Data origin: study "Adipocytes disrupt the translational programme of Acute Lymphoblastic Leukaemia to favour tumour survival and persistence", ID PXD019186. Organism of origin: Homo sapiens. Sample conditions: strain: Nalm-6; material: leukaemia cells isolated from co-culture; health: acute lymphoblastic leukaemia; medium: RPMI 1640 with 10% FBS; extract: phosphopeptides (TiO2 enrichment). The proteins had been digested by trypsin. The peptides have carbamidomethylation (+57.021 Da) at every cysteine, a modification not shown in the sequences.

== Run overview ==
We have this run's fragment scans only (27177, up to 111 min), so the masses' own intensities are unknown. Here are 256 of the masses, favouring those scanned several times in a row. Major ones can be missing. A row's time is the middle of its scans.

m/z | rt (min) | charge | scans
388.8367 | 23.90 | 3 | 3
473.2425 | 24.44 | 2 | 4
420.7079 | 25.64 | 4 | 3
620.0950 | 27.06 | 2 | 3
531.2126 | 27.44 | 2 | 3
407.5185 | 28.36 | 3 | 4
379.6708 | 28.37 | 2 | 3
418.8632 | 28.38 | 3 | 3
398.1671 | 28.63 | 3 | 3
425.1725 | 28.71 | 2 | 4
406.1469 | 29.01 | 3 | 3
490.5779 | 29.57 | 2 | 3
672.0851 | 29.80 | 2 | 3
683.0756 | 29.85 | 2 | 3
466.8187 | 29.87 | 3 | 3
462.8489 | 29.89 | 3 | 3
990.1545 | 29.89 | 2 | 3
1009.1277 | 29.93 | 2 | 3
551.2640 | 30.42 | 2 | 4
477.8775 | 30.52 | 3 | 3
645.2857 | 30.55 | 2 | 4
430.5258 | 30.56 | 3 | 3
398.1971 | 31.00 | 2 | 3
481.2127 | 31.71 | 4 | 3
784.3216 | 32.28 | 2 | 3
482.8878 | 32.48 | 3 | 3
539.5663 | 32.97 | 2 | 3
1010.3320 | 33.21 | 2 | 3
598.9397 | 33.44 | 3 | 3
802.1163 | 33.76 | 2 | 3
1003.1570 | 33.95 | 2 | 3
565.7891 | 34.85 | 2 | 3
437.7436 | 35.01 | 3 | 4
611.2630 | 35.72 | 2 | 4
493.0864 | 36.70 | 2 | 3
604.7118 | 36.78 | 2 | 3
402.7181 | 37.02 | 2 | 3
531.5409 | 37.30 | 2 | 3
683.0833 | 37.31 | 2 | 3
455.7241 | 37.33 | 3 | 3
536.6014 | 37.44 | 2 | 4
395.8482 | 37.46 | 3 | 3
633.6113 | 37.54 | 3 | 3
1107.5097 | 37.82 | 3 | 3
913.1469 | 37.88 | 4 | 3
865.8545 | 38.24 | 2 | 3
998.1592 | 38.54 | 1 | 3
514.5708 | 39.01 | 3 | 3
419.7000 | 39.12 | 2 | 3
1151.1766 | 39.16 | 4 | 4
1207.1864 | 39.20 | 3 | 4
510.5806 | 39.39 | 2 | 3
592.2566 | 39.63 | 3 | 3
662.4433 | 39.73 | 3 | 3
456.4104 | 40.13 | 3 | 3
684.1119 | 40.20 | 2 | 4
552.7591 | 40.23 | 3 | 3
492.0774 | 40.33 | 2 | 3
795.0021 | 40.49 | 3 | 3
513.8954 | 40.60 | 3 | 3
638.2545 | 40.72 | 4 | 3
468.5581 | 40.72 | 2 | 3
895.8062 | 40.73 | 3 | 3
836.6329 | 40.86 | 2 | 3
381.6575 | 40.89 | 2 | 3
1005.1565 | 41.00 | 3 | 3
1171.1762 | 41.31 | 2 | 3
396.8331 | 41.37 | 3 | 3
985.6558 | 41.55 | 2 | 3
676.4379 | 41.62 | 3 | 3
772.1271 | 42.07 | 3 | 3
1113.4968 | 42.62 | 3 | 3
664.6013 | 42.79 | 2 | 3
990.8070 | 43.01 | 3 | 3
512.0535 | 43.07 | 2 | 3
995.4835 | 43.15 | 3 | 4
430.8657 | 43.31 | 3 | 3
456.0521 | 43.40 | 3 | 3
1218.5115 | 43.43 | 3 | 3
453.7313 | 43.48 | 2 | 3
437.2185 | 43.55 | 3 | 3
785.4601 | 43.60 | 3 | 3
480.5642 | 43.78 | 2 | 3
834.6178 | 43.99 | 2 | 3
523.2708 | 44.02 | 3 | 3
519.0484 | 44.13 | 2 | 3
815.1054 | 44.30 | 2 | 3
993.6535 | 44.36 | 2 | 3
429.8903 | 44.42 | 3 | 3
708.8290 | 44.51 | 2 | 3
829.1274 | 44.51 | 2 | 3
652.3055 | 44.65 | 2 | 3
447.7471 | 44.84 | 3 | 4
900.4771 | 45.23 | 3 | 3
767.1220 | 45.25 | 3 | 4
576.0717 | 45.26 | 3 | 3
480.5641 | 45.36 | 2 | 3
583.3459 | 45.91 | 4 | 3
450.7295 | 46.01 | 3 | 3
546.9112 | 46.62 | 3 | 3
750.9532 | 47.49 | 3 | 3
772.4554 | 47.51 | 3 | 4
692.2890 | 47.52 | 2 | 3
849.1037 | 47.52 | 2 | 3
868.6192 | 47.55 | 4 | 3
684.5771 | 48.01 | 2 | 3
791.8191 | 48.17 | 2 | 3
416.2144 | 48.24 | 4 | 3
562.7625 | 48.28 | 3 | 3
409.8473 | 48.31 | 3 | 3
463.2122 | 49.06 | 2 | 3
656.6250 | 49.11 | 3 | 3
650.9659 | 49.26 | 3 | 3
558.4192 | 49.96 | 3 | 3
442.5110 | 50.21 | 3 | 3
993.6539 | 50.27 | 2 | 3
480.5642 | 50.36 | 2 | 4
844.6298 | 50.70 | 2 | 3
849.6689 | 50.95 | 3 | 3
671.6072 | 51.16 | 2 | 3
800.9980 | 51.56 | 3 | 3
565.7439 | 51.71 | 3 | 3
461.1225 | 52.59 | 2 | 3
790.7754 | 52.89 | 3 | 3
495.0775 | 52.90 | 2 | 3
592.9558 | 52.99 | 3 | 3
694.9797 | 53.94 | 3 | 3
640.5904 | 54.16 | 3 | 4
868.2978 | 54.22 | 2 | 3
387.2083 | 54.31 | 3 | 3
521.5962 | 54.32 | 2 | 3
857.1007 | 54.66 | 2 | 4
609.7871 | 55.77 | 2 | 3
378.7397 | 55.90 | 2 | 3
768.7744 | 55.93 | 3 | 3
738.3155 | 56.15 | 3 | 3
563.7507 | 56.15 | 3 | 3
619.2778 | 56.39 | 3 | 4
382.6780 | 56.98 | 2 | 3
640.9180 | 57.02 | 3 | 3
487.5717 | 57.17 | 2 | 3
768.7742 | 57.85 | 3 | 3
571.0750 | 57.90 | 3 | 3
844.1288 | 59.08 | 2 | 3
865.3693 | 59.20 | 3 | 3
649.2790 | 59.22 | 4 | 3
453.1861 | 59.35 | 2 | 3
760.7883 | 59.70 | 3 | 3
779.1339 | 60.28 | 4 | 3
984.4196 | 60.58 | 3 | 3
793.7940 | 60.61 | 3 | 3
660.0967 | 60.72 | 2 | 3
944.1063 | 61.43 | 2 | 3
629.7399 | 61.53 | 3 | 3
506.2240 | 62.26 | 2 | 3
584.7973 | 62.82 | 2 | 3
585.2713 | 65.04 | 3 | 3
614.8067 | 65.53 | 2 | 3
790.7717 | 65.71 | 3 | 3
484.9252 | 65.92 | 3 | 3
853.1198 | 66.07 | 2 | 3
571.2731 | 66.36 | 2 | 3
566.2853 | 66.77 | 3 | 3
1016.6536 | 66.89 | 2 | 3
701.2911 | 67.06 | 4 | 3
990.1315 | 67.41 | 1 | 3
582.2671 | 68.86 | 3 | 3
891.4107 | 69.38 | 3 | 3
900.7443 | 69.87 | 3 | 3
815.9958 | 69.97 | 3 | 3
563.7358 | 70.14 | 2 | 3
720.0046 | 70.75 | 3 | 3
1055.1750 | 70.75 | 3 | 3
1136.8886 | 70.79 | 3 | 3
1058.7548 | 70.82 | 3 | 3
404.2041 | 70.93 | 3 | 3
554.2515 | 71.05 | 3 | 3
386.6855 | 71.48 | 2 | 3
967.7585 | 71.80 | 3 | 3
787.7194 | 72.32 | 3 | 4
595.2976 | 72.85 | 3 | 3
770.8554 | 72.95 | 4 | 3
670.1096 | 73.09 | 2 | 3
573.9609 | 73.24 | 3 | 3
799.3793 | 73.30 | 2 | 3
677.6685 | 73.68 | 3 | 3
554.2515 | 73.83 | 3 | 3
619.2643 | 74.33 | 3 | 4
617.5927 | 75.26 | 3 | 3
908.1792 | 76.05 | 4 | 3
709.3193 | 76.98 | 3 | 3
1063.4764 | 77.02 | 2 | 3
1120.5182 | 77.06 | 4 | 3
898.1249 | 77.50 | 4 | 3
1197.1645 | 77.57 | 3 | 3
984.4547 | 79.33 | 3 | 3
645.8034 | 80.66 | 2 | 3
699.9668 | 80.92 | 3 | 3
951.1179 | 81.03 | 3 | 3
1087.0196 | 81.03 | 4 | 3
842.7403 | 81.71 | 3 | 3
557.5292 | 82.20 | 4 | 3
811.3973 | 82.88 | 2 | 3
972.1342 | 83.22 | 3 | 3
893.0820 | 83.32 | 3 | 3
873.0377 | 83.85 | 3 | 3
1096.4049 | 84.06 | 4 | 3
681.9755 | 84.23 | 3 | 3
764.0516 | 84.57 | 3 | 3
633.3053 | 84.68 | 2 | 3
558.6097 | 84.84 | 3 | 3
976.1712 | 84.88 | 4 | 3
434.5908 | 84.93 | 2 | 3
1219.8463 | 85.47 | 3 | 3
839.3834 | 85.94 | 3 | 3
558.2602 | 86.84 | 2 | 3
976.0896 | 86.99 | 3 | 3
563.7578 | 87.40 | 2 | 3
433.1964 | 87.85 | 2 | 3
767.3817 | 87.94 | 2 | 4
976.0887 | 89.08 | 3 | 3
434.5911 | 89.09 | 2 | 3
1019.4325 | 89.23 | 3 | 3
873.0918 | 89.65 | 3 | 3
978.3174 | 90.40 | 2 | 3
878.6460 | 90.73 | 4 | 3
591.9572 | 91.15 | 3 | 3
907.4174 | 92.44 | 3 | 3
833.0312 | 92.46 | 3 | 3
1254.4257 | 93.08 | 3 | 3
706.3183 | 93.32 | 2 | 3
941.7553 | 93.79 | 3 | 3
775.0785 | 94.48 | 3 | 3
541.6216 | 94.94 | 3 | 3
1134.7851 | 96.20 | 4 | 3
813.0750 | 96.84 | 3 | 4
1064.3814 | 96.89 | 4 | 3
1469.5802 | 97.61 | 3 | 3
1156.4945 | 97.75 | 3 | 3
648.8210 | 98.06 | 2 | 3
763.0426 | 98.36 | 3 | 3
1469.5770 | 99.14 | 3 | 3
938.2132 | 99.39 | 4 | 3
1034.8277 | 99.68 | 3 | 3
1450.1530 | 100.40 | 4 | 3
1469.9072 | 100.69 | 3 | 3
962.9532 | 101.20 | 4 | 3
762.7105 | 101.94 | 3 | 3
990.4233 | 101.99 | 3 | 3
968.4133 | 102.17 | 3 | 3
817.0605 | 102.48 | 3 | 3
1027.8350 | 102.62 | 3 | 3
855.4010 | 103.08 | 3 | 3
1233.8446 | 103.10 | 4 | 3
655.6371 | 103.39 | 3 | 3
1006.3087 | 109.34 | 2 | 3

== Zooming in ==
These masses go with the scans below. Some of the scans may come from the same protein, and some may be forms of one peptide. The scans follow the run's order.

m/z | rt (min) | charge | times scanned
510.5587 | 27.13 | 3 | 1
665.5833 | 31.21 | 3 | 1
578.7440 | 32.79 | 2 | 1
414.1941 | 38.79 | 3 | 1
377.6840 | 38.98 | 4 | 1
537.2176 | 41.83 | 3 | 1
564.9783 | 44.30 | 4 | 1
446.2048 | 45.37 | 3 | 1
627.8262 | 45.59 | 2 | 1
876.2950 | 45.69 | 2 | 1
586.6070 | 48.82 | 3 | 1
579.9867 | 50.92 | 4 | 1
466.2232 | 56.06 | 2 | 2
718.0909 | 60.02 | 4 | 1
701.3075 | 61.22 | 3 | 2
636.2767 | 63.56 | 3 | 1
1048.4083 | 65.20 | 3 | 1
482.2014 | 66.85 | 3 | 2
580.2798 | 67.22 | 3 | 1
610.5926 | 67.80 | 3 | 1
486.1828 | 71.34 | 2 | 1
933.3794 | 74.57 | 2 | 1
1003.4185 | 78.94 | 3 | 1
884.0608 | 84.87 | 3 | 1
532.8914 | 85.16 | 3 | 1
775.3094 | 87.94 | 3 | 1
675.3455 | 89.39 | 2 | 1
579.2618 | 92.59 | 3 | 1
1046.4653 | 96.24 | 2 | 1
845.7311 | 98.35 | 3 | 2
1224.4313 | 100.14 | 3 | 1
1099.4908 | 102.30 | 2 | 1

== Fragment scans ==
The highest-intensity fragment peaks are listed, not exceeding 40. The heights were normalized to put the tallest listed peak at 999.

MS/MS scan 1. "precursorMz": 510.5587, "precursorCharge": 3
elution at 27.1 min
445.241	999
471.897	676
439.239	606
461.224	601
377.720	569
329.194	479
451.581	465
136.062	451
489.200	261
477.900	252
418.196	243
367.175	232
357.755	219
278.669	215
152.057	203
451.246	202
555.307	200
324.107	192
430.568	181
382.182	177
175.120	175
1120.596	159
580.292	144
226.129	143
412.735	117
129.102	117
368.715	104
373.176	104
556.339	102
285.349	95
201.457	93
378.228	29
Identified fragments: 461.224 (y7^2+); 377.720 (y6^2+); 329.194 (y5^2+); 477.900 (precursor-H3PO4^3+); 278.669 (y4^2+); 324.107 (b2); 175.120 (y1); 226.129 (b2-H3PO4); 368.715 (y6-H2O^2+)
Suggested sequence: RS(ph)PTSS(ph)PTPQRR
Probability: 0.80
Other candidates: RS(ph)PTS(ph)SPTPQRR (confidence 0.10); RS(ph)PTSSPT(ph)PQRR (confidence 0.05)
Positional isomers that this scan does not fully resolve.
Source protein: Dynamin-1 (DNM1, Q05193)

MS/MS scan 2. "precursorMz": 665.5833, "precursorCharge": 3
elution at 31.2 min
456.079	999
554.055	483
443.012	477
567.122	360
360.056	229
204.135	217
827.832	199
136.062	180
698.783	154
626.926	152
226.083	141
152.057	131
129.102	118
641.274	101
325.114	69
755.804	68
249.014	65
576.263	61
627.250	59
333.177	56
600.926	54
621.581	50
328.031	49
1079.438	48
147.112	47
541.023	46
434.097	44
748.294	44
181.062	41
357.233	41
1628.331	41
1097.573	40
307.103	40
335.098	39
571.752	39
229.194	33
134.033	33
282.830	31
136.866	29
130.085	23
Identified fragments: 204.135 (y2); 827.832 (y15-H3PO4^2+); 698.783 (y12-H3PO4^2+); 226.083 (b2-NH3); 129.102 (y1-H2O); 641.274 (y11-H3PO4^2+); 755.804 (y13-H3PO4^2+); 576.263 (y5); 333.177 (y3); 147.112 (y1); 130.085 (y1-NH3)
Suggested sequence: QNGSNDS(ph)DRYSDNEEGK
Probability: 0.50
Other candidates: QNGSNDSDRYS(ph)DNEEGK (confidence 0.45)
Positional isomers that this scan does not fully resolve.
Source protein: Lamina-associated polypeptide 2, isoform alpha (TMPO, P42166)

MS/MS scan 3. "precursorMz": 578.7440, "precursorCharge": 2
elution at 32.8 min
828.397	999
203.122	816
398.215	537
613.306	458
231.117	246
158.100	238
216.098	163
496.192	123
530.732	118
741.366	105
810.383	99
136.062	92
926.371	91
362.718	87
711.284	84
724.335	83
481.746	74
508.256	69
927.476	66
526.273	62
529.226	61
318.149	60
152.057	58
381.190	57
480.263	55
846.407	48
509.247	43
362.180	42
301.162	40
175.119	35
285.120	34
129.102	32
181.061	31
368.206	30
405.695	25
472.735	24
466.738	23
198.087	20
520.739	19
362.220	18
Identified fragments: 828.397 (y8-H3PO4); 203.122 (a2); 398.215 (y4-H3PO4); 613.306 (y6-H3PO4); 231.117 (b2); 216.098 (internal SQ); 496.192 (y4); 741.366 (y7-H3PO4); 926.371 (y8); 711.284 (y6); 526.273 (y5-H3PO4); 318.149 (b3); 301.162 (y3-H3PO4); 175.119 (y1); 198.087 (internal SQ-H2O)
Suggested sequence: MVSQSQPGS(ph)R
Probability: 0.99
Source protein: CLIP-associating protein 2 (CLASP2, O75122)

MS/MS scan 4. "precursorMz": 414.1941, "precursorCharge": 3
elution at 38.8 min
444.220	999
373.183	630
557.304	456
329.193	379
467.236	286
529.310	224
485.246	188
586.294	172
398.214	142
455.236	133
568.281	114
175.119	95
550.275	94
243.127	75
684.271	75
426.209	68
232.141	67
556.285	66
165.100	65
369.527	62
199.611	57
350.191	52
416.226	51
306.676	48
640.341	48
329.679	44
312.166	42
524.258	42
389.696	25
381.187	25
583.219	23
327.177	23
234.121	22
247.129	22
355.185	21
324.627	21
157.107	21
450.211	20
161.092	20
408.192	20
Identified fragments: 444.220 (b4); 373.183 (b3); 557.304 (b5); 329.193 (y3); 529.310 (a5); 485.246 (y5-H3PO4); 586.294 (y6-H3PO4); 398.214 (y4-H3PO4); 175.119 (y1); 243.127 (y5-H3PO4^2+); 684.271 (y6); 426.209 (b4-H2O); 232.141 (y2); 165.100 (y3^2+); 199.611 (y4-H3PO4^2+); 350.191 (y7-H3PO4^2+); 416.226 (a4); 640.341 (b6-H2O); 329.679 (b6^2+); 312.166 (y3-NH3); 583.219 (y5); 157.107 (y1-H2O); 408.192 (precursor-H2O^3+)
Suggested sequence: RTDALTSS(ph)PGR
Probability: 0.75
Other candidates: RTDALTS(ph)SPGR (confidence 0.25)
Positional isomers that this scan does not fully resolve.
Source protein: DNA replication licensing factor MCM2 (MCM2, P49736)

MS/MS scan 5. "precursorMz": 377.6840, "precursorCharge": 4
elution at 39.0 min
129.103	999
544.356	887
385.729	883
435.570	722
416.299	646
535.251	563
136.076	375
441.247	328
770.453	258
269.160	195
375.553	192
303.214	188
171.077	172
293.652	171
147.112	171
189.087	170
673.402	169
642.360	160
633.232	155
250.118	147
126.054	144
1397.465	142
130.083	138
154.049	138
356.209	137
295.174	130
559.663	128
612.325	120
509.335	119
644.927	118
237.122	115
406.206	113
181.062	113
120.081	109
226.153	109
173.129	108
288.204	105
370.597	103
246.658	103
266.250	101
Identified fragments: 129.103 (y1-H2O); 544.356 (y4); 385.729 (y6^2+); 416.299 (y3); 441.247 (y7-H2O^2+); 770.453 (y6); 375.553 (y9^3+); 303.214 (y2); 147.112 (y1); 189.087 (a2); 673.402 (y5)
Suggested sequence: SES(ph)PKEPEQLRK
Probability: 0.85
Other candidates: S(ph)ESPKEPEQLRK (confidence 0.15)
Positional isomers that this scan does not fully resolve.
Source protein: Heterogeneous nuclear ribonucleoprotein A1 (HNRNPA1, P09651) (or a close relative)

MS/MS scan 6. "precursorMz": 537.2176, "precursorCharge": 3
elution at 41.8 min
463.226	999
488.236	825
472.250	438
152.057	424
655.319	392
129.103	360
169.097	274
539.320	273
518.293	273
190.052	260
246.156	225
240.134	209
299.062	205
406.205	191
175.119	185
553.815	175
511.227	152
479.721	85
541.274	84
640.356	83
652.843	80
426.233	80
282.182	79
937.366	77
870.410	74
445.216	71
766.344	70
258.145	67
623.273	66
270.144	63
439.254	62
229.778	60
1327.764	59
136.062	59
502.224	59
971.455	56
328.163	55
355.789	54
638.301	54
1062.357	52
Identified fragments: 463.226 (y5); 240.134 (internal LGS-H2O); 406.205 (y4); 175.119 (y1); 445.216 (y5-H2O); 258.145 (internal LGS); 623.273 (b5)
Suggested sequence: KYESDEDS(ph)LGSSGR
Probability: 0.75
Other candidates: KY(ph)ESDEDSLGSSGR (confidence 0.10); KYES(ph)DEDSLGSSGR (confidence 0.05)
Positional isomers that this scan does not fully resolve.
Source protein: Eukaryotic elongation factor 2 kinase (EEF2K, O00418)

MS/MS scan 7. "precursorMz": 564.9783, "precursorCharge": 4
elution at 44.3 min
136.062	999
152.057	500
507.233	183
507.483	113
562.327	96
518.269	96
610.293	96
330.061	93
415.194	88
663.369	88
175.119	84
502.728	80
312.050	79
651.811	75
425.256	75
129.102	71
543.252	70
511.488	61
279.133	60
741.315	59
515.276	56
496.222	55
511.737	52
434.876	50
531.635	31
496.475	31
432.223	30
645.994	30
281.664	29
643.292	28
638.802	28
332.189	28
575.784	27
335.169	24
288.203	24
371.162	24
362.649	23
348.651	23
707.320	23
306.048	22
Identified fragments: 562.327 (y4); 518.269 (y9^2+); 610.293 (y11-H3PO4^2+); 415.194 (b3); 663.369 (y5); 175.119 (y1); 425.256 (y3); 543.252 (b4); 741.315 (b6-H3PO4); 281.664 (y4^2+); 332.189 (y5^2+); 575.784 (y10^2+); 288.203 (y2); 371.162 (b6-H3PO4^2+)
Suggested sequence: REEQT(ph)DTS(ph)DGESVTHHIR
Probability: 0.85
Other candidates: REEQT(ph)DT(ph)SDGESVTHHIR (confidence 0.05); REEQTDT(ph)S(ph)DGESVTHHIR (confidence 0.05)
Positional isomers that this scan does not fully resolve.
Source protein: Guanine nucleotide-binding protein-like 1 (GNL1, P36915)

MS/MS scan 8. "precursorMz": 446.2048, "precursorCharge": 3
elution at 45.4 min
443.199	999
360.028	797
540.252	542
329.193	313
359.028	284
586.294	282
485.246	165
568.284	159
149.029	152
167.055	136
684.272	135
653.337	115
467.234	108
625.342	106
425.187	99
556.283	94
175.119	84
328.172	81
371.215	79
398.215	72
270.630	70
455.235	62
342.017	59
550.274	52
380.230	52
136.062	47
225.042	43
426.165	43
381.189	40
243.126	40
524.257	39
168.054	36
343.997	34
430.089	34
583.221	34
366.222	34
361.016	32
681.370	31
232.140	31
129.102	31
Identified fragments: 443.199 (b4); 540.252 (b5); 329.193 (y3); 586.294 (y6-H3PO4); 485.246 (y5-H3PO4); 684.272 (y6); 653.337 (b6); 625.342 (a6); 425.187 (b4-H2O); 175.119 (y1); 328.172 (b3); 398.215 (y4-H3PO4); 270.630 (b5^2+); 243.126 (y5-H3PO4^2+); 583.221 (y5); 232.140 (y2)
Suggested sequence: RGNDPLTSS(ph)PGR
Probability: 0.90
Other candidates: RGNDPLTS(ph)SPGR (confidence 0.10)
Positional isomers that this scan does not fully resolve.
Source protein: DNA replication licensing factor MCM2 (MCM2, P49736)

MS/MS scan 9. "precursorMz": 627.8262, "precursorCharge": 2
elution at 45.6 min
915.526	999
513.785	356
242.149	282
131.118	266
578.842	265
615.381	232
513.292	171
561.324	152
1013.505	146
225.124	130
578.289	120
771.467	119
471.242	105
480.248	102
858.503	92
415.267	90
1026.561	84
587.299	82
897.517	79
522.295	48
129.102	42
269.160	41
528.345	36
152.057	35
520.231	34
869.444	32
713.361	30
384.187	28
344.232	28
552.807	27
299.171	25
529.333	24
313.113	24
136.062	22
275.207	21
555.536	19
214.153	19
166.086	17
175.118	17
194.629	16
Identified fragments: 915.526 (y10-H3PO4); 242.149 (b2); 578.842 (precursor-H3PO4^2+); 615.381 (y6-H3PO4); 1013.505 (y10); 225.124 (b2-NH3); 771.467 (y8-H3PO4); 858.503 (y9-H3PO4); 415.267 (y4-H3PO4); 522.295 (y11-H3PO4^2+); 129.102 (y1-H2O); 528.345 (y5-H3PO4); 869.444 (y8); 713.361 (y6); 344.232 (y3-H3PO4); 299.171 (b3); 275.207 (y2); 214.153 (a2)
Suggested sequence: LQGSGVSLAS(ph)KK
Probability: 0.95
Source protein: Neuroblast differentiation-associated protein AHNAK (AHNAK, Q09666)

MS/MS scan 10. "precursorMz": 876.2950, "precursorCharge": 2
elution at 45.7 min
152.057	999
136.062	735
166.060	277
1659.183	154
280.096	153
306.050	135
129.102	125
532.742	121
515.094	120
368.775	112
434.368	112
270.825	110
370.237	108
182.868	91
Identified fragments: 280.096 (y2)
Suggested sequence: ESLKEEDES(ph)DDDNM(ox)
Probability: 0.35
Other candidates: ES(ph)LKEEDESDDDNM(ox) (confidence 0.25); something else (confidence 0.40)
Positional isomers that this scan does not fully resolve.
Source protein: Proteasome subunit alpha type-3 (PSMA3, P25788), if the peptide is right

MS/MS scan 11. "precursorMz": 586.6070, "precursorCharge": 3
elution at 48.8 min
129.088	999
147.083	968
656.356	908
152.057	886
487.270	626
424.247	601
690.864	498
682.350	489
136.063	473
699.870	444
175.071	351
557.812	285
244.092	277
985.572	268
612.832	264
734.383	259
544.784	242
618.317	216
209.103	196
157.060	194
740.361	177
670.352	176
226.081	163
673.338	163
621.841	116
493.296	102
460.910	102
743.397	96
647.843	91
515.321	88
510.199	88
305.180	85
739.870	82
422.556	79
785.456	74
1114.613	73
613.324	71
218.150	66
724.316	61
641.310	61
Identified fragments: 656.356 (y12-H3PO4^2+); 699.870 (y13-H3PO4^2+); 175.071 (b2); 557.812 (y10^2+); 244.092 (b3-H2O); 985.572 (y9); 612.832 (y11-H2O^2+); 157.060 (b2-H2O); 621.841 (y11^2+); 493.296 (y9^2+); 743.397 (y14-H3PO4^2+); 515.321 (y5); 305.180 (y3); 785.456 (y7); 1114.613 (y10); 613.324 (y11-NH3^2+); 218.150 (y2)
Suggested sequence: SSSSS(ph)QESLNRPLSAK
Probability: 0.90
Other candidates: SSSS(ph)SQESLNRPLSAK (confidence 0.05)
Positional isomers that this scan does not fully resolve.
Source protein: CLIP-associating protein 1 (CLASP1, Q7Z460)

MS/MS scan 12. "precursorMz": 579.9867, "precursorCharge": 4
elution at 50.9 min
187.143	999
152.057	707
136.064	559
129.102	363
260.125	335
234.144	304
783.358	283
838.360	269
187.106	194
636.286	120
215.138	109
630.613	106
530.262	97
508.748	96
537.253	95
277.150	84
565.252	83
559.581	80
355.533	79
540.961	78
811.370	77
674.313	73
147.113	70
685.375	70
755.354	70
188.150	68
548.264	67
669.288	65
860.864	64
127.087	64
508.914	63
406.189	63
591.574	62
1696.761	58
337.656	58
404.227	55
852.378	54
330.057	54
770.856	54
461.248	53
Identified fragments: 187.143 (a2); 129.102 (y1-H2O); 260.125 (y5-H2O^2+); 234.144 (y2); 215.138 (b2); 537.253 (y5); 811.370 (y7); 674.313 (y6); 147.113 (y1); 406.189 (y7^2+); 337.656 (y6^2+); 770.856 (y13^2+)
Suggested sequence: TLDVS(ph)T(ph)DEEDKIHHSSESK
Probability: 0.70
Other candidates: T(ph)LDVS(ph)TDEEDKIHHSSESK (confidence 0.15); T(ph)LDVST(ph)DEEDKIHHSSESK (confidence 0.05)
Positional isomers that this scan does not fully resolve.
Source protein: Intron Large complex component GCFC2 (GCFC2, P16383)

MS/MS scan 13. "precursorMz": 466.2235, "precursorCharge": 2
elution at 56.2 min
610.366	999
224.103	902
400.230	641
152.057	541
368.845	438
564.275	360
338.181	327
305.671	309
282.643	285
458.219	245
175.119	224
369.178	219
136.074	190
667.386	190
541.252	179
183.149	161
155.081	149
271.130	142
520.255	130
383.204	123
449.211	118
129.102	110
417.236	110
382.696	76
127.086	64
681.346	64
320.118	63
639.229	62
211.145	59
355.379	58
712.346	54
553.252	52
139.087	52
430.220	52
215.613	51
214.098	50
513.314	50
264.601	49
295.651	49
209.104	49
Identified fragments: 610.366 (y6); 224.103 (b3-H3PO4); 400.230 (y4); 175.119 (y1); 667.386 (y7); 183.149 (internal PL-CO); 155.081 (internal PG); 383.204 (y4-NH3); 417.236 (precursor-H3PO4^2+); 127.086 (internal PG-CO); 211.145 (internal PL); 513.314 (y5)
Suggested sequence: S(ph)PGPLPGAR
Probability: 0.99
Source protein: Insulin gene enhancer protein ISL-2 (ISL2, Q96A47)

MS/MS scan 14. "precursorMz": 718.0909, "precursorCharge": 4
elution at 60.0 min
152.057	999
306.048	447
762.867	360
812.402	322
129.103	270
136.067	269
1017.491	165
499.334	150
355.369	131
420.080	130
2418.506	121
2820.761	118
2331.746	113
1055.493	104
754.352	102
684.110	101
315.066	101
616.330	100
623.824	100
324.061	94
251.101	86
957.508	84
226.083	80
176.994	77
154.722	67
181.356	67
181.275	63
Identified fragments: 762.867 (y15-H3PO4^2+); 812.402 (y16-H3PO4^2+); 129.103 (y1-H2O); 1017.491 (b11-H2O); 499.334 (y4); 1055.493 (y10); 754.352 (y14^2+); 616.330 (b6); 623.824 (y13-H3PO4^2+); 957.508 (y10-H3PO4)
Suggested sequence: KVTGTEGSSSTLVDYTSTSSTGGS(ph)PVRK
Probability: 0.55
Other candidates: KVTGTEGSSSTLVDYTSTSS(ph)TGGSPVRK (confidence 0.15); KVTGTEGSSSTLVDYTSTS(ph)STGGSPVRK (confidence 0.10); KVTGTEGSSSTLVDYTSTSST(ph)GGSPVRK (confidence 0.05); something else (confidence 0.15)
Positional isomers that this scan does not fully resolve.
Source protein: E3 ubiquitin-protein ligase RBBP6 (RBBP6, Q7Z6E9)

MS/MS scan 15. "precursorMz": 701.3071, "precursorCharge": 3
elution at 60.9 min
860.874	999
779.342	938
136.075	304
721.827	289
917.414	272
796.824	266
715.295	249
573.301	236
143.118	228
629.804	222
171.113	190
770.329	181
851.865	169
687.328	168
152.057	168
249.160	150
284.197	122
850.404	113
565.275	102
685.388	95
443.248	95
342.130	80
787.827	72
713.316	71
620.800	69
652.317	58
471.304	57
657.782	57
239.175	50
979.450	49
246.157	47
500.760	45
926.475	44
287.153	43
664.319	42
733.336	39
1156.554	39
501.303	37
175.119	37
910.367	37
Identified fragments: 860.874 (y14-H3PO4^2+); 779.342 (y13-H3PO4^2+); 136.075 (Imm-Y); 721.827 (y12-H3PO4^2+); 917.414 (y15-H3PO4^2+); 143.118 (a2); 629.804 (y10^2+); 171.113 (b2); 284.197 (b3); 443.248 (y7^2+); 620.800 (y10-H2O^2+); 471.304 (y4); 500.760 (y8^2+)
Suggested sequence: GLLYDS(ph)DEEDEERPARK
Probability: 0.99
Source protein: DNA replication licensing factor MCM2 (MCM2, P49736)

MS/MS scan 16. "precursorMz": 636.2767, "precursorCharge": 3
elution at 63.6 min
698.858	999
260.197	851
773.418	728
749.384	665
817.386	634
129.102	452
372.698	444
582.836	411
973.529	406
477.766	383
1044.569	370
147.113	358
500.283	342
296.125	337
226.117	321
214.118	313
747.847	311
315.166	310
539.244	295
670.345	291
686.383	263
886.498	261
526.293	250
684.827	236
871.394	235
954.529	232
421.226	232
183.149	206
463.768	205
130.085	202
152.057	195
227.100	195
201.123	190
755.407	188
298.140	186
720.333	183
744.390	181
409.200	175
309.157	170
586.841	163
Identified fragments: 260.197 (y2); 773.418 (y8-H3PO4); 129.102 (y1-H2O); 973.529 (y10-H3PO4); 1044.569 (y11-H3PO4); 147.113 (y1); 214.118 (b3); 747.847 (y15-H3PO4^2+); 315.166 (b4); 686.383 (y7-H3PO4); 886.498 (y9-H3PO4); 684.827 (y13^2+); 871.394 (y8); 130.085 (y1-NH3); 298.140 (internal PEA)
Suggested sequence: GGVTGS(ph)PEASISGS(ph)KGDLK
Probability: 0.90
Other candidates: GGVTGS(ph)PEASIS(ph)GSKGDLK (confidence 0.05)
Positional isomers that this scan does not fully resolve.
Source protein: Neuroblast differentiation-associated protein AHNAK (AHNAK, Q09666)

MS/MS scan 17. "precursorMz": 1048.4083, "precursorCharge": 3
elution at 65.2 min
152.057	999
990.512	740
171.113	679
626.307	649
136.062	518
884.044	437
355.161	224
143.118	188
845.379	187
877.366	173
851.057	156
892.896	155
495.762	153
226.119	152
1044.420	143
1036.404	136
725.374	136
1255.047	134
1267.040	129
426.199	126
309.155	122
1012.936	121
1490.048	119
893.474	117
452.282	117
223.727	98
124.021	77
Identified fragments: none made
Suggested sequence: no reliable match

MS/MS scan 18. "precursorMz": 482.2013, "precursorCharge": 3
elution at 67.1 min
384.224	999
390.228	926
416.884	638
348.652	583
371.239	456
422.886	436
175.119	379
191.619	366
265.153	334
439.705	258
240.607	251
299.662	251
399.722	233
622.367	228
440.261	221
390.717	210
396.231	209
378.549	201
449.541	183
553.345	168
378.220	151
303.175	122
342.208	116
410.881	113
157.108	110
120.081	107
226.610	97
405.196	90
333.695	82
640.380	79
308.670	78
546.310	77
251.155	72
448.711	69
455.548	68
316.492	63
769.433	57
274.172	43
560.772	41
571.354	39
Identified fragments: 348.652 (y6^2+); 371.239 (y3); 175.119 (y1); 440.261 (y4-H3PO4); 449.541 (precursor-H3PO4^3+); 157.108 (y1-H2O)
Suggested sequence: DMGSRDSASS(ph)VPR
Probability: 0.40
Other candidates: DMGSRDSAS(ph)SVPR (confidence 0.20); DMGSRDS(ph)ASSVPR (confidence 0.10); DMGS(ph)RDSASSVPR (confidence 0.05); something else (confidence 0.25)
Positional isomers that this scan does not fully resolve.
Source protein: tRNA (carboxymethyluridine(34)-5-O)-methyltransferase ALKBH8 (ALKBH8, Q96BT7)

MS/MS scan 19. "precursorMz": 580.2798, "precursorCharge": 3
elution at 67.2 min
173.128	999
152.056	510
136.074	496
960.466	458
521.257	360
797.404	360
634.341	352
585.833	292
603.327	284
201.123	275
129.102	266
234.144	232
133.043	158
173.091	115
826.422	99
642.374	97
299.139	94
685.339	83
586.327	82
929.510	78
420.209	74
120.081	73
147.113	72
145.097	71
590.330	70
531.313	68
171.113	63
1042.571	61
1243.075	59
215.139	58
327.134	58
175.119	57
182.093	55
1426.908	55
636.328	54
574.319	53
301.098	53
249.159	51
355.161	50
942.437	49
Identified fragments: 136.074 (Imm-Y); 960.466 (y8); 521.257 (y5); 797.404 (y7); 634.341 (y6); 129.102 (y1-H2O); 234.144 (y2); 173.091 (y3-H2O^2+); 420.209 (y4); 147.113 (y1); 215.139 (a2); 942.437 (b7)
Suggested sequence: EIQKS(ph)IYYITGESK
Probability: 0.90
Other candidates: EIQKSIY(ph)YITGESK (confidence 0.05)
Positional isomers that this scan does not fully resolve.
Source protein: Putative heat shock protein HSP 90-beta 2 (HSP90AB2P, Q58FF8)

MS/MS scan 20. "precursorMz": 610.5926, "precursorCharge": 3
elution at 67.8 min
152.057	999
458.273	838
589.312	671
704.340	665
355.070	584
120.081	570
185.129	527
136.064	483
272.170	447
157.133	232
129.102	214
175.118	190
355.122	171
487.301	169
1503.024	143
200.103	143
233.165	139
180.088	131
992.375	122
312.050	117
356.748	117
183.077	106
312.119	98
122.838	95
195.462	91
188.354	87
Identified fragments: 458.273 (y4); 589.312 (y5); 704.340 (y6); 185.129 (b2); 272.170 (y2); 157.133 (a2); 175.118 (y1); 200.103 (internal AQ)
Suggested sequence: LAAQESS(ph)ETEDMSVPR
Probability: 0.35
Other candidates: LAAQESSET(ph)EDMSVPR (confidence 0.30); LAAQES(ph)SETEDMSVPR (confidence 0.25)
Positional isomers that this scan does not fully resolve.
Source protein: WASH complex subunit 2A (WASHC2A, Q641Q2)

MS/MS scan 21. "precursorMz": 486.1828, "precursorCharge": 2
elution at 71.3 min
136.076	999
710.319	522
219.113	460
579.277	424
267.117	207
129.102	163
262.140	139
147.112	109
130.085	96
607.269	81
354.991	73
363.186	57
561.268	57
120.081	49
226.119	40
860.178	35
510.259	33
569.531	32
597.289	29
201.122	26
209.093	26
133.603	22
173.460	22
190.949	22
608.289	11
Identified fragments: 136.076 (Imm-Y); 710.319 (y6-H3PO4); 579.277 (y5-H3PO4); 267.117 (a2); 129.102 (y1-H2O); 262.140 (y2); 147.112 (y1); 130.085 (y1-NH3); 363.186 (y3); 120.081 (Imm-F); 510.259 (y4)
Suggested sequence: YMS(ph)FTDK
Probability: 0.99
Source protein: Serine/threonine-protein kinase PAK 1 (PAK1, Q13153)

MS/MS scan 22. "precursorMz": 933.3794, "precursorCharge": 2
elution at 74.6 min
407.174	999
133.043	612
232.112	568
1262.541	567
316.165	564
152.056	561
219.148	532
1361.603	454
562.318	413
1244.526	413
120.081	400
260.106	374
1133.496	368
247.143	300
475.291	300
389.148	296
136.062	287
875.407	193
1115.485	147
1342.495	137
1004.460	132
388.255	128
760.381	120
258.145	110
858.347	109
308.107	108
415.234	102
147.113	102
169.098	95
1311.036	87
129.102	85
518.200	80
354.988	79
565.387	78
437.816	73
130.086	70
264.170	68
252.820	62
Identified fragments: 407.174 (b3); 133.043 (Imm-C(cam)); 232.112 (internal CV-CO); 1262.541 (y11-H3PO4); 219.148 (a2); 1361.603 (y12-H3PO4); 562.318 (y5); 120.081 (Imm-F); 260.106 (internal CV); 1133.496 (y10-H3PO4); 247.143 (b2); 475.291 (y4); 389.148 (internal CVE); 875.407 (y8-H3PO4); 1342.495 (y11-H2O); 1004.460 (y9-H3PO4); 388.255 (y3); 760.381 (y7-H3PO4); 258.145 (y2-NH3); 308.107 (internal FC); 147.113 (y1); 129.102 (y1-H2O); 130.086 (y1-NH3)
Suggested sequence: VFCVEEEDS(ph)ESSLQK
Probability: 0.98
Source protein: Ribosomal RNA processing protein 1 homolog B (RRP1B, Q14684)

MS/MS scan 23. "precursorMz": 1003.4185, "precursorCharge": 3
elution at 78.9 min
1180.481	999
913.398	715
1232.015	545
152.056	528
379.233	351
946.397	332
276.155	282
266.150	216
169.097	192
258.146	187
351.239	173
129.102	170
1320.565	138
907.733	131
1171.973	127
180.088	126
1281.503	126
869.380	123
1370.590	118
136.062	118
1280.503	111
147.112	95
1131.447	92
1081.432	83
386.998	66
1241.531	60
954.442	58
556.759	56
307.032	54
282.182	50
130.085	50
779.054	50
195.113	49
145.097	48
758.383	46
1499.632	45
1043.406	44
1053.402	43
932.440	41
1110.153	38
Identified fragments: 1180.481 (y20-H3PO4^2+); 379.233 (internal PPAL); 276.155 (y2); 266.150 (internal APP); 258.146 (y2-H2O); 129.102 (y1-H2O); 869.380 (y7); 1370.590 (y11); 147.112 (y1); 1081.432 (y18-H3PO4^2+); 1241.531 (y10); 556.759 (y9^2+); 282.182 (internal PAL); 130.085 (y1-NH3); 145.097 (a2); 1499.632 (y12)
Suggested sequence: TAPPALPTGYDS(ph)EEEEESRPMSYDEK
Probability: 0.80
Other candidates: TAPPALPT(ph)GYDSEEEEESRPMSYDEK (confidence 0.05)
Positional isomers that this scan does not fully resolve.
Source protein: Bromodomain-containing protein 2 (BRD2, P25440)

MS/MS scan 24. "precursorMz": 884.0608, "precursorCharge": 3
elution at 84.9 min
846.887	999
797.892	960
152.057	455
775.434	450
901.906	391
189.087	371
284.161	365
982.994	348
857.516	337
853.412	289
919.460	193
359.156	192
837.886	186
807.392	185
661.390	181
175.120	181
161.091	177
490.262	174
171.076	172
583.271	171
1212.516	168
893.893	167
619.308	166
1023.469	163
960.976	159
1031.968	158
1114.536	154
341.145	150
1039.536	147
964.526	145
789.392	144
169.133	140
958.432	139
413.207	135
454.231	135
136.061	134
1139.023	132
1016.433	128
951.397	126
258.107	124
Identified fragments: 846.887 (y15-H3PO4^2+); 189.087 (b2); 359.156 (b4-H2O); 175.120 (y1); 161.091 (a2); 490.262 (y4); 171.076 (b2-H2O); 1212.516 (y10); 619.308 (y5); 1031.968 (b19-H3PO4^2+); 1114.536 (y10-H3PO4); 1016.433 (b18^2+); 258.107 (b3-H2O)
Suggested sequence: STSTLEIQPSRAS(ph)PTS(ph)DIESVER
Probability: 0.55
Other candidates: STSTLEIQPSRAS(ph)PT(ph)SDIESVER (confidence 0.15); STSTLEIQPS(ph)RASPTS(ph)DIESVER (confidence 0.10); something else (confidence 0.20)
Positional isomers that this scan does not fully resolve.
Source protein: DDB1- and CUL4-associated factor 5 (DCAF5, Q96JK2)

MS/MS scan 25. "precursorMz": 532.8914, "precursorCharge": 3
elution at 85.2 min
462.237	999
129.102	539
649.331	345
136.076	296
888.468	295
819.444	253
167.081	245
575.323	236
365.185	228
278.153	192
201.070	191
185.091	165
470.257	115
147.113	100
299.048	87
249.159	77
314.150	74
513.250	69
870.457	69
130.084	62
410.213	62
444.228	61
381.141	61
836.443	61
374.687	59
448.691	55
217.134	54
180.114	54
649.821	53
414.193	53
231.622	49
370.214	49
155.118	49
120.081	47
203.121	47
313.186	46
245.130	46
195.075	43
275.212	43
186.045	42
Identified fragments: 462.237 (y4); 129.102 (y1-H2O); 888.468 (y8-H3PO4); 819.444 (y7); 167.081 (internal PS-H2O); 575.323 (y5); 365.185 (y3); 278.153 (y2); 201.070 (b2-H3PO4); 185.091 (internal PS); 147.113 (y1); 299.048 (b2); 513.250 (b5-H3PO4); 130.084 (y1-NH3); 444.228 (y4-H2O); 217.134 (internal PF-CO); 649.821 (y11^2+); 231.622 (y4^2+); 120.081 (Imm-F); 313.186 (internal PSK); 245.130 (internal PF)
Suggested sequence: MS(ph)PSKS(ph)PFLPSMK
Probability: 0.95
Source protein: AT-rich interactive domain-containing protein 1B (ARID1B, Q8NFD5)

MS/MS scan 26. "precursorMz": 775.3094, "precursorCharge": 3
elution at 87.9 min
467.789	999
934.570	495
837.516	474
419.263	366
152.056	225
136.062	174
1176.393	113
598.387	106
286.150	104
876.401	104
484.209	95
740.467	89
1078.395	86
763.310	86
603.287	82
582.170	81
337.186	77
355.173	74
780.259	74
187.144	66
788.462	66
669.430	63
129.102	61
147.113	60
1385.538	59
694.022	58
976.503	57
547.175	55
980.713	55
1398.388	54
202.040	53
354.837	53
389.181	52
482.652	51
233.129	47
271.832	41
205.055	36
Identified fragments: 467.789 (y9^2+); 934.570 (y9); 837.516 (y8); 419.263 (y8^2+); 598.387 (y5); 286.150 (b2); 484.209 (b4-H3PO4); 740.467 (y7); 337.186 (internal PPAA); 355.173 (b3-H3PO4); 780.259 (b6-H3PO4); 187.144 (y3^2+); 669.430 (y6); 129.102 (y1-H2O); 147.113 (y1)
Suggested sequence: RES(ph)ES(ph)ES(ph)DETPPAAPQLIK
Probability: 0.70
Other candidates: RES(ph)ES(ph)ESDET(ph)PPAAPQLIK (confidence 0.20); RES(ph)ESES(ph)DET(ph)PPAAPQLIK (confidence 0.05)
Positional isomers that this scan does not fully resolve.
Source protein: H/ACA ribonucleoprotein complex subunit DKC1 (DKC1, O60832)

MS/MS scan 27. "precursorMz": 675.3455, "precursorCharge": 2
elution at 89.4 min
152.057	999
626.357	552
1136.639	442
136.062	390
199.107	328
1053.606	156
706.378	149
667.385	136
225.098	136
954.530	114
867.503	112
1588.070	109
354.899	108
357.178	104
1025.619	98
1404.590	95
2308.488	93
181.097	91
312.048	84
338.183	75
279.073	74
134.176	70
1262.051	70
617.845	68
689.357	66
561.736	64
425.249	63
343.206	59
Identified fragments: 626.357 (precursor-H3PO4^2+); 1136.639 (b11-H3PO4); 199.107 (y2-H3PO4); 1053.606 (b10); 667.385 (b6); 954.530 (b9); 867.503 (b8); 279.073 (y2-H2O); 425.249 (b8-H2O^2+); 343.206 (b3)
Suggested sequence: RVSPLNLSSVT(ph)P
Probability: 0.99
Source protein: Cell division cycle protein 23 homolog (CDC23, Q9UJX2)

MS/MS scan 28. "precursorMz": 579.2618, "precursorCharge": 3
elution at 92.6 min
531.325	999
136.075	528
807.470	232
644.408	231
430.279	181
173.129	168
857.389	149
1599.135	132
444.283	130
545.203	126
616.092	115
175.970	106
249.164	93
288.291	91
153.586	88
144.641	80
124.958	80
Identified fragments: 531.325 (y5); 136.075 (Imm-Y); 807.470 (y7); 644.408 (y6); 430.279 (y4); 545.203 (b6-H3PO4)
Suggested sequence: AS(ph)GEM(ox)ASAQYITAALR
Probability: 0.75
Other candidates: ASGEM(ox)AS(ph)AQYITAALR (confidence 0.15)
Positional isomers that this scan does not fully resolve.
Source protein: Ubiquitin carboxyl-terminal hydrolase 14 (USP14, P54578)

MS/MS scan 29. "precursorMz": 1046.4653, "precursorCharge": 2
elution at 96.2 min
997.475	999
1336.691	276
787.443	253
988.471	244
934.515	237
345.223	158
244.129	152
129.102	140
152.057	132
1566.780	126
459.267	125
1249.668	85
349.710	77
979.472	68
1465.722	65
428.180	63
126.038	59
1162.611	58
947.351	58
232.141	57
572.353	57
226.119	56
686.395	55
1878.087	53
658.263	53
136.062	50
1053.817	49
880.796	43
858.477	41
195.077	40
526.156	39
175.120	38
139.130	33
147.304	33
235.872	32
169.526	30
Identified fragments: 997.475 (precursor-H3PO4^2+); 1336.691 (y12); 787.443 (y7); 934.515 (y8); 345.223 (y3); 244.129 (b2); 1566.780 (y14); 459.267 (y4); 1249.668 (y11); 1465.722 (y13); 428.180 (b4-H3PO4); 1162.611 (y10); 947.351 (b9-H3PO4); 232.141 (y2); 572.353 (y5); 226.119 (b2-H2O); 686.395 (y6); 658.263 (b6-H3PO4); 526.156 (b4); 175.120 (y1)
Suggested sequence: KDS(ph)DTESSDLFTNLNLGR
Probability: 0.99
Source protein: Zinc finger protein 330 (ZNF330, Q9Y3S2)

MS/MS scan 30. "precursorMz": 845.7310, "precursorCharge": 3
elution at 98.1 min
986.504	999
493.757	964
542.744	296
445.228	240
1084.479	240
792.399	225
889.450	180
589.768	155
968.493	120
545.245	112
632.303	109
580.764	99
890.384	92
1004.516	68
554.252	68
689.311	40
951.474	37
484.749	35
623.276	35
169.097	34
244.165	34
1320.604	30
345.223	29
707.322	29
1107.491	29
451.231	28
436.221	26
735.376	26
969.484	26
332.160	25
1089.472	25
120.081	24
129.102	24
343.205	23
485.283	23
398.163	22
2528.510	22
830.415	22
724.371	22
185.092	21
Identified fragments: 986.504 (y10-H3PO4); 493.757 (y10-H3PO4^2+); 542.744 (y10^2+); 445.228 (y9-H3PO4^2+); 1084.479 (y10); 792.399 (y8-H3PO4); 889.450 (y9-H3PO4); 890.384 (y8); 689.311 (b8-H2O); 169.097 (b2-H2O); 1320.604 (b15-H2O); 345.223 (y3); 707.322 (b8); 1107.491 (b12-H2O); 735.376 (y7-H3PO4); 332.160 (internal PFS); 120.081 (Imm-F); 485.283 (y5-H3PO4)
Suggested sequence: VSSSSGTTPFSSAAALPPGSYAS(ph)LGR
Probability: 0.75
Other candidates: VSSSSGTTPFSSAAALPPGS(ph)YASLGR (confidence 0.10)
Positional isomers that this scan does not fully resolve.
Source protein: CLIP-associating protein 1 (CLASP1, Q7Z460)

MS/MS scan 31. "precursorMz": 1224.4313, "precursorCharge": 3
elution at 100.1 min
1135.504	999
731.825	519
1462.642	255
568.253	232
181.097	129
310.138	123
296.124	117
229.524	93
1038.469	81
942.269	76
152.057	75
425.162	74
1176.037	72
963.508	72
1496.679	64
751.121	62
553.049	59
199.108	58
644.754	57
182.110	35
Identified fragments: 1135.504 (y10); 731.825 (y13^2+); 1462.642 (y13); 568.253 (y10^2+); 181.097 (internal PT-H2O); 199.108 (internal PT)
Suggested sequence: AAGDS(ph)GEDS(ph)DDS(ph)DYENLIDPTEPSNSEYSHSK
Probability: 0.20
Other candidates: AAGDS(ph)GEDSDDS(ph)DY(ph)ENLIDPTEPSNSEYSHSK (confidence 0.10); AAGDS(ph)GEDS(ph)DDSDY(ph)ENLIDPTEPSNSEYSHSK (confidence 0.10); AAGDSGEDS(ph)DDS(ph)DY(ph)ENLIDPTEPSNSEYSHSK (confidence 0.10); something else (confidence 0.50)
Positional isomers that this scan does not fully resolve.
Source protein: BRISC complex subunit Abraxas 2 (ABRAXAS2, Q15018), if the peptide is right

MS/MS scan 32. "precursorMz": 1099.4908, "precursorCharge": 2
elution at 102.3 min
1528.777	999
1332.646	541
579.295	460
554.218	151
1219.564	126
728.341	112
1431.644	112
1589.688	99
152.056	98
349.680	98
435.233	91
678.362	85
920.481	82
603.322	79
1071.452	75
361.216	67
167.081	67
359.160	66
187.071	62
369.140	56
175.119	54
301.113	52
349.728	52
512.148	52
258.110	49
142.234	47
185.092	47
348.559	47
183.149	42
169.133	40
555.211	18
Identified fragments: 1528.777 (y14-H3PO4); 1332.646 (y12-H3PO4); 579.295 (y5); 554.218 (b6-H2O); 1219.564 (y11-H3PO4); 678.362 (y6); 920.481 (y8); 361.216 (y3); 187.071 (internal GE); 369.140 (b4-H2O); 175.119 (y1); 301.113 (internal GEN); 258.110 (b3); 555.211 (b6-NH3)
Suggested sequence: EAGENAPVLS(ph)DDELVSMSVR
Probability: 0.90
Source protein: Transcription factor MafK (MAFK, O60675)

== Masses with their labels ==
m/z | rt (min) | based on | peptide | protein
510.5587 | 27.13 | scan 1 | RS(ph)PTSS(ph)PTPQRR (site uncertain) | DNM1
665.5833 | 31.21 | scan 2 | QNGSNDS(ph)DRYSDNEEGK (site uncertain) | TMPO
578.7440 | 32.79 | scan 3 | MVSQSQPGS(ph)R | CLASP2
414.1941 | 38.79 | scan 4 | RTDALTSS(ph)PGR (site uncertain) | MCM2
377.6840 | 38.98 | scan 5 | SES(ph)PKEPEQLRK (site uncertain) | HNRNPA1 (or a close relative)
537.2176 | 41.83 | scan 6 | KYESDEDS(ph)LGSSGR (site uncertain) | EEF2K
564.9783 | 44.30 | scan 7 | REEQT(ph)DTS(ph)DGESVTHHIR (site uncertain) | GNL1
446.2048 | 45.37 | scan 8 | RGNDPLTSS(ph)PGR (site uncertain) | MCM2
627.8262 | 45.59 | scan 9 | LQGSGVSLAS(ph)KK | AHNAK
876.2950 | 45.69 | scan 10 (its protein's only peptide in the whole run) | ESLKEEDES(ph)DDDNM(ox) (only a guess) | PSMA3, if the peptide is right (rests on one peptide)
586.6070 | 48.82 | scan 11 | SSSSS(ph)QESLNRPLSAK (site uncertain) | CLASP1
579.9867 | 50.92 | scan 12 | TLDVS(ph)T(ph)DEEDKIHHSSESK (site uncertain) | GCFC2
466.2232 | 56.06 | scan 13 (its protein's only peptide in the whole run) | S(ph)PGPLPGAR | ISL2 (rests on one peptide)
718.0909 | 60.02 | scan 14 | KVTGTEGSSSTLVDYTSTSSTGGS(ph)PVRK (site uncertain) | RBBP6
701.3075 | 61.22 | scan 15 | GLLYDS(ph)DEEDEERPARK | MCM2
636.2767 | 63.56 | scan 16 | GGVTGS(ph)PEASISGS(ph)KGDLK (site uncertain) | AHNAK
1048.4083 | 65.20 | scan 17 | not assigned | -
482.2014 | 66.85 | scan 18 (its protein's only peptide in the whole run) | DMGSRDSASS(ph)VPR (site uncertain) | ALKBH8 (rests on one peptide)
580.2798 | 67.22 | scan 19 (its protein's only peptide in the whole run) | EIQKS(ph)IYYITGESK (site uncertain) | HSP90AB2P (rests on one peptide)
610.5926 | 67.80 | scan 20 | LAAQESS(ph)ETEDMSVPR (site uncertain) | WASHC2A
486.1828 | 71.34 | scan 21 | YMS(ph)FTDK | PAK1
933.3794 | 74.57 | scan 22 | VFCVEEEDS(ph)ESSLQK | RRP1B
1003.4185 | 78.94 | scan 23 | TAPPALPTGYDS(ph)EEEEESRPMSYDEK (site uncertain) | BRD2
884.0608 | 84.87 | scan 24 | STSTLEIQPSRAS(ph)PTS(ph)DIESVER (site uncertain) | DCAF5
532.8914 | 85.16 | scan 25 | MS(ph)PSKS(ph)PFLPSMK | ARID1B
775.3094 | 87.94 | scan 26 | RES(ph)ES(ph)ES(ph)DETPPAAPQLIK (site uncertain) | DKC1
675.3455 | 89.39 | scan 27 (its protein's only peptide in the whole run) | RVSPLNLSSVT(ph)P | CDC23 (rests on one peptide)
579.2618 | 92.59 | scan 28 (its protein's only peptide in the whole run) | AS(ph)GEM(ox)ASAQYITAALR (site uncertain) | USP14 (rests on one peptide)
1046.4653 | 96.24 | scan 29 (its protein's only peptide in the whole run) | KDS(ph)DTESSDLFTNLNLGR | ZNF330 (rests on one peptide)
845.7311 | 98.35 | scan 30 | VSSSSGTTPFSSAAALPPGSYAS(ph)LGR (site uncertain) | CLASP1
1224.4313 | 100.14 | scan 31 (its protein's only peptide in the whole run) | AAGDS(ph)GEDS(ph)DDS(ph)DYENLIDPTEPSNSEYSHSK (only a guess) | ABRAXAS2, if the peptide is right (rests on one peptide)
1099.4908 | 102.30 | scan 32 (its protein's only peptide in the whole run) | EAGENAPVLS(ph)DDELVSMSVR | MAFK (rests on one peptide)

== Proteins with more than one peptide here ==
- Scans 4, 8 and 15: 3 peptides of DNA replication licensing factor MCM2 (MCM2, P49736). These scans cover residues 19-30, 34-44 and 134-150 of its 904 residues.
- Scans 9 and 16: 2 peptides of Neuroblast differentiation-associated protein AHNAK (AHNAK, Q09666). These scans cover residues 5726-5744 and 5848-5859 of its 5890 residues.
- Scans 11 and 30: 2 peptides of CLIP-associating protein 1 (CLASP1, Q7Z460). These scans cover residues 555-570 and 614-639 of its 1538 residues.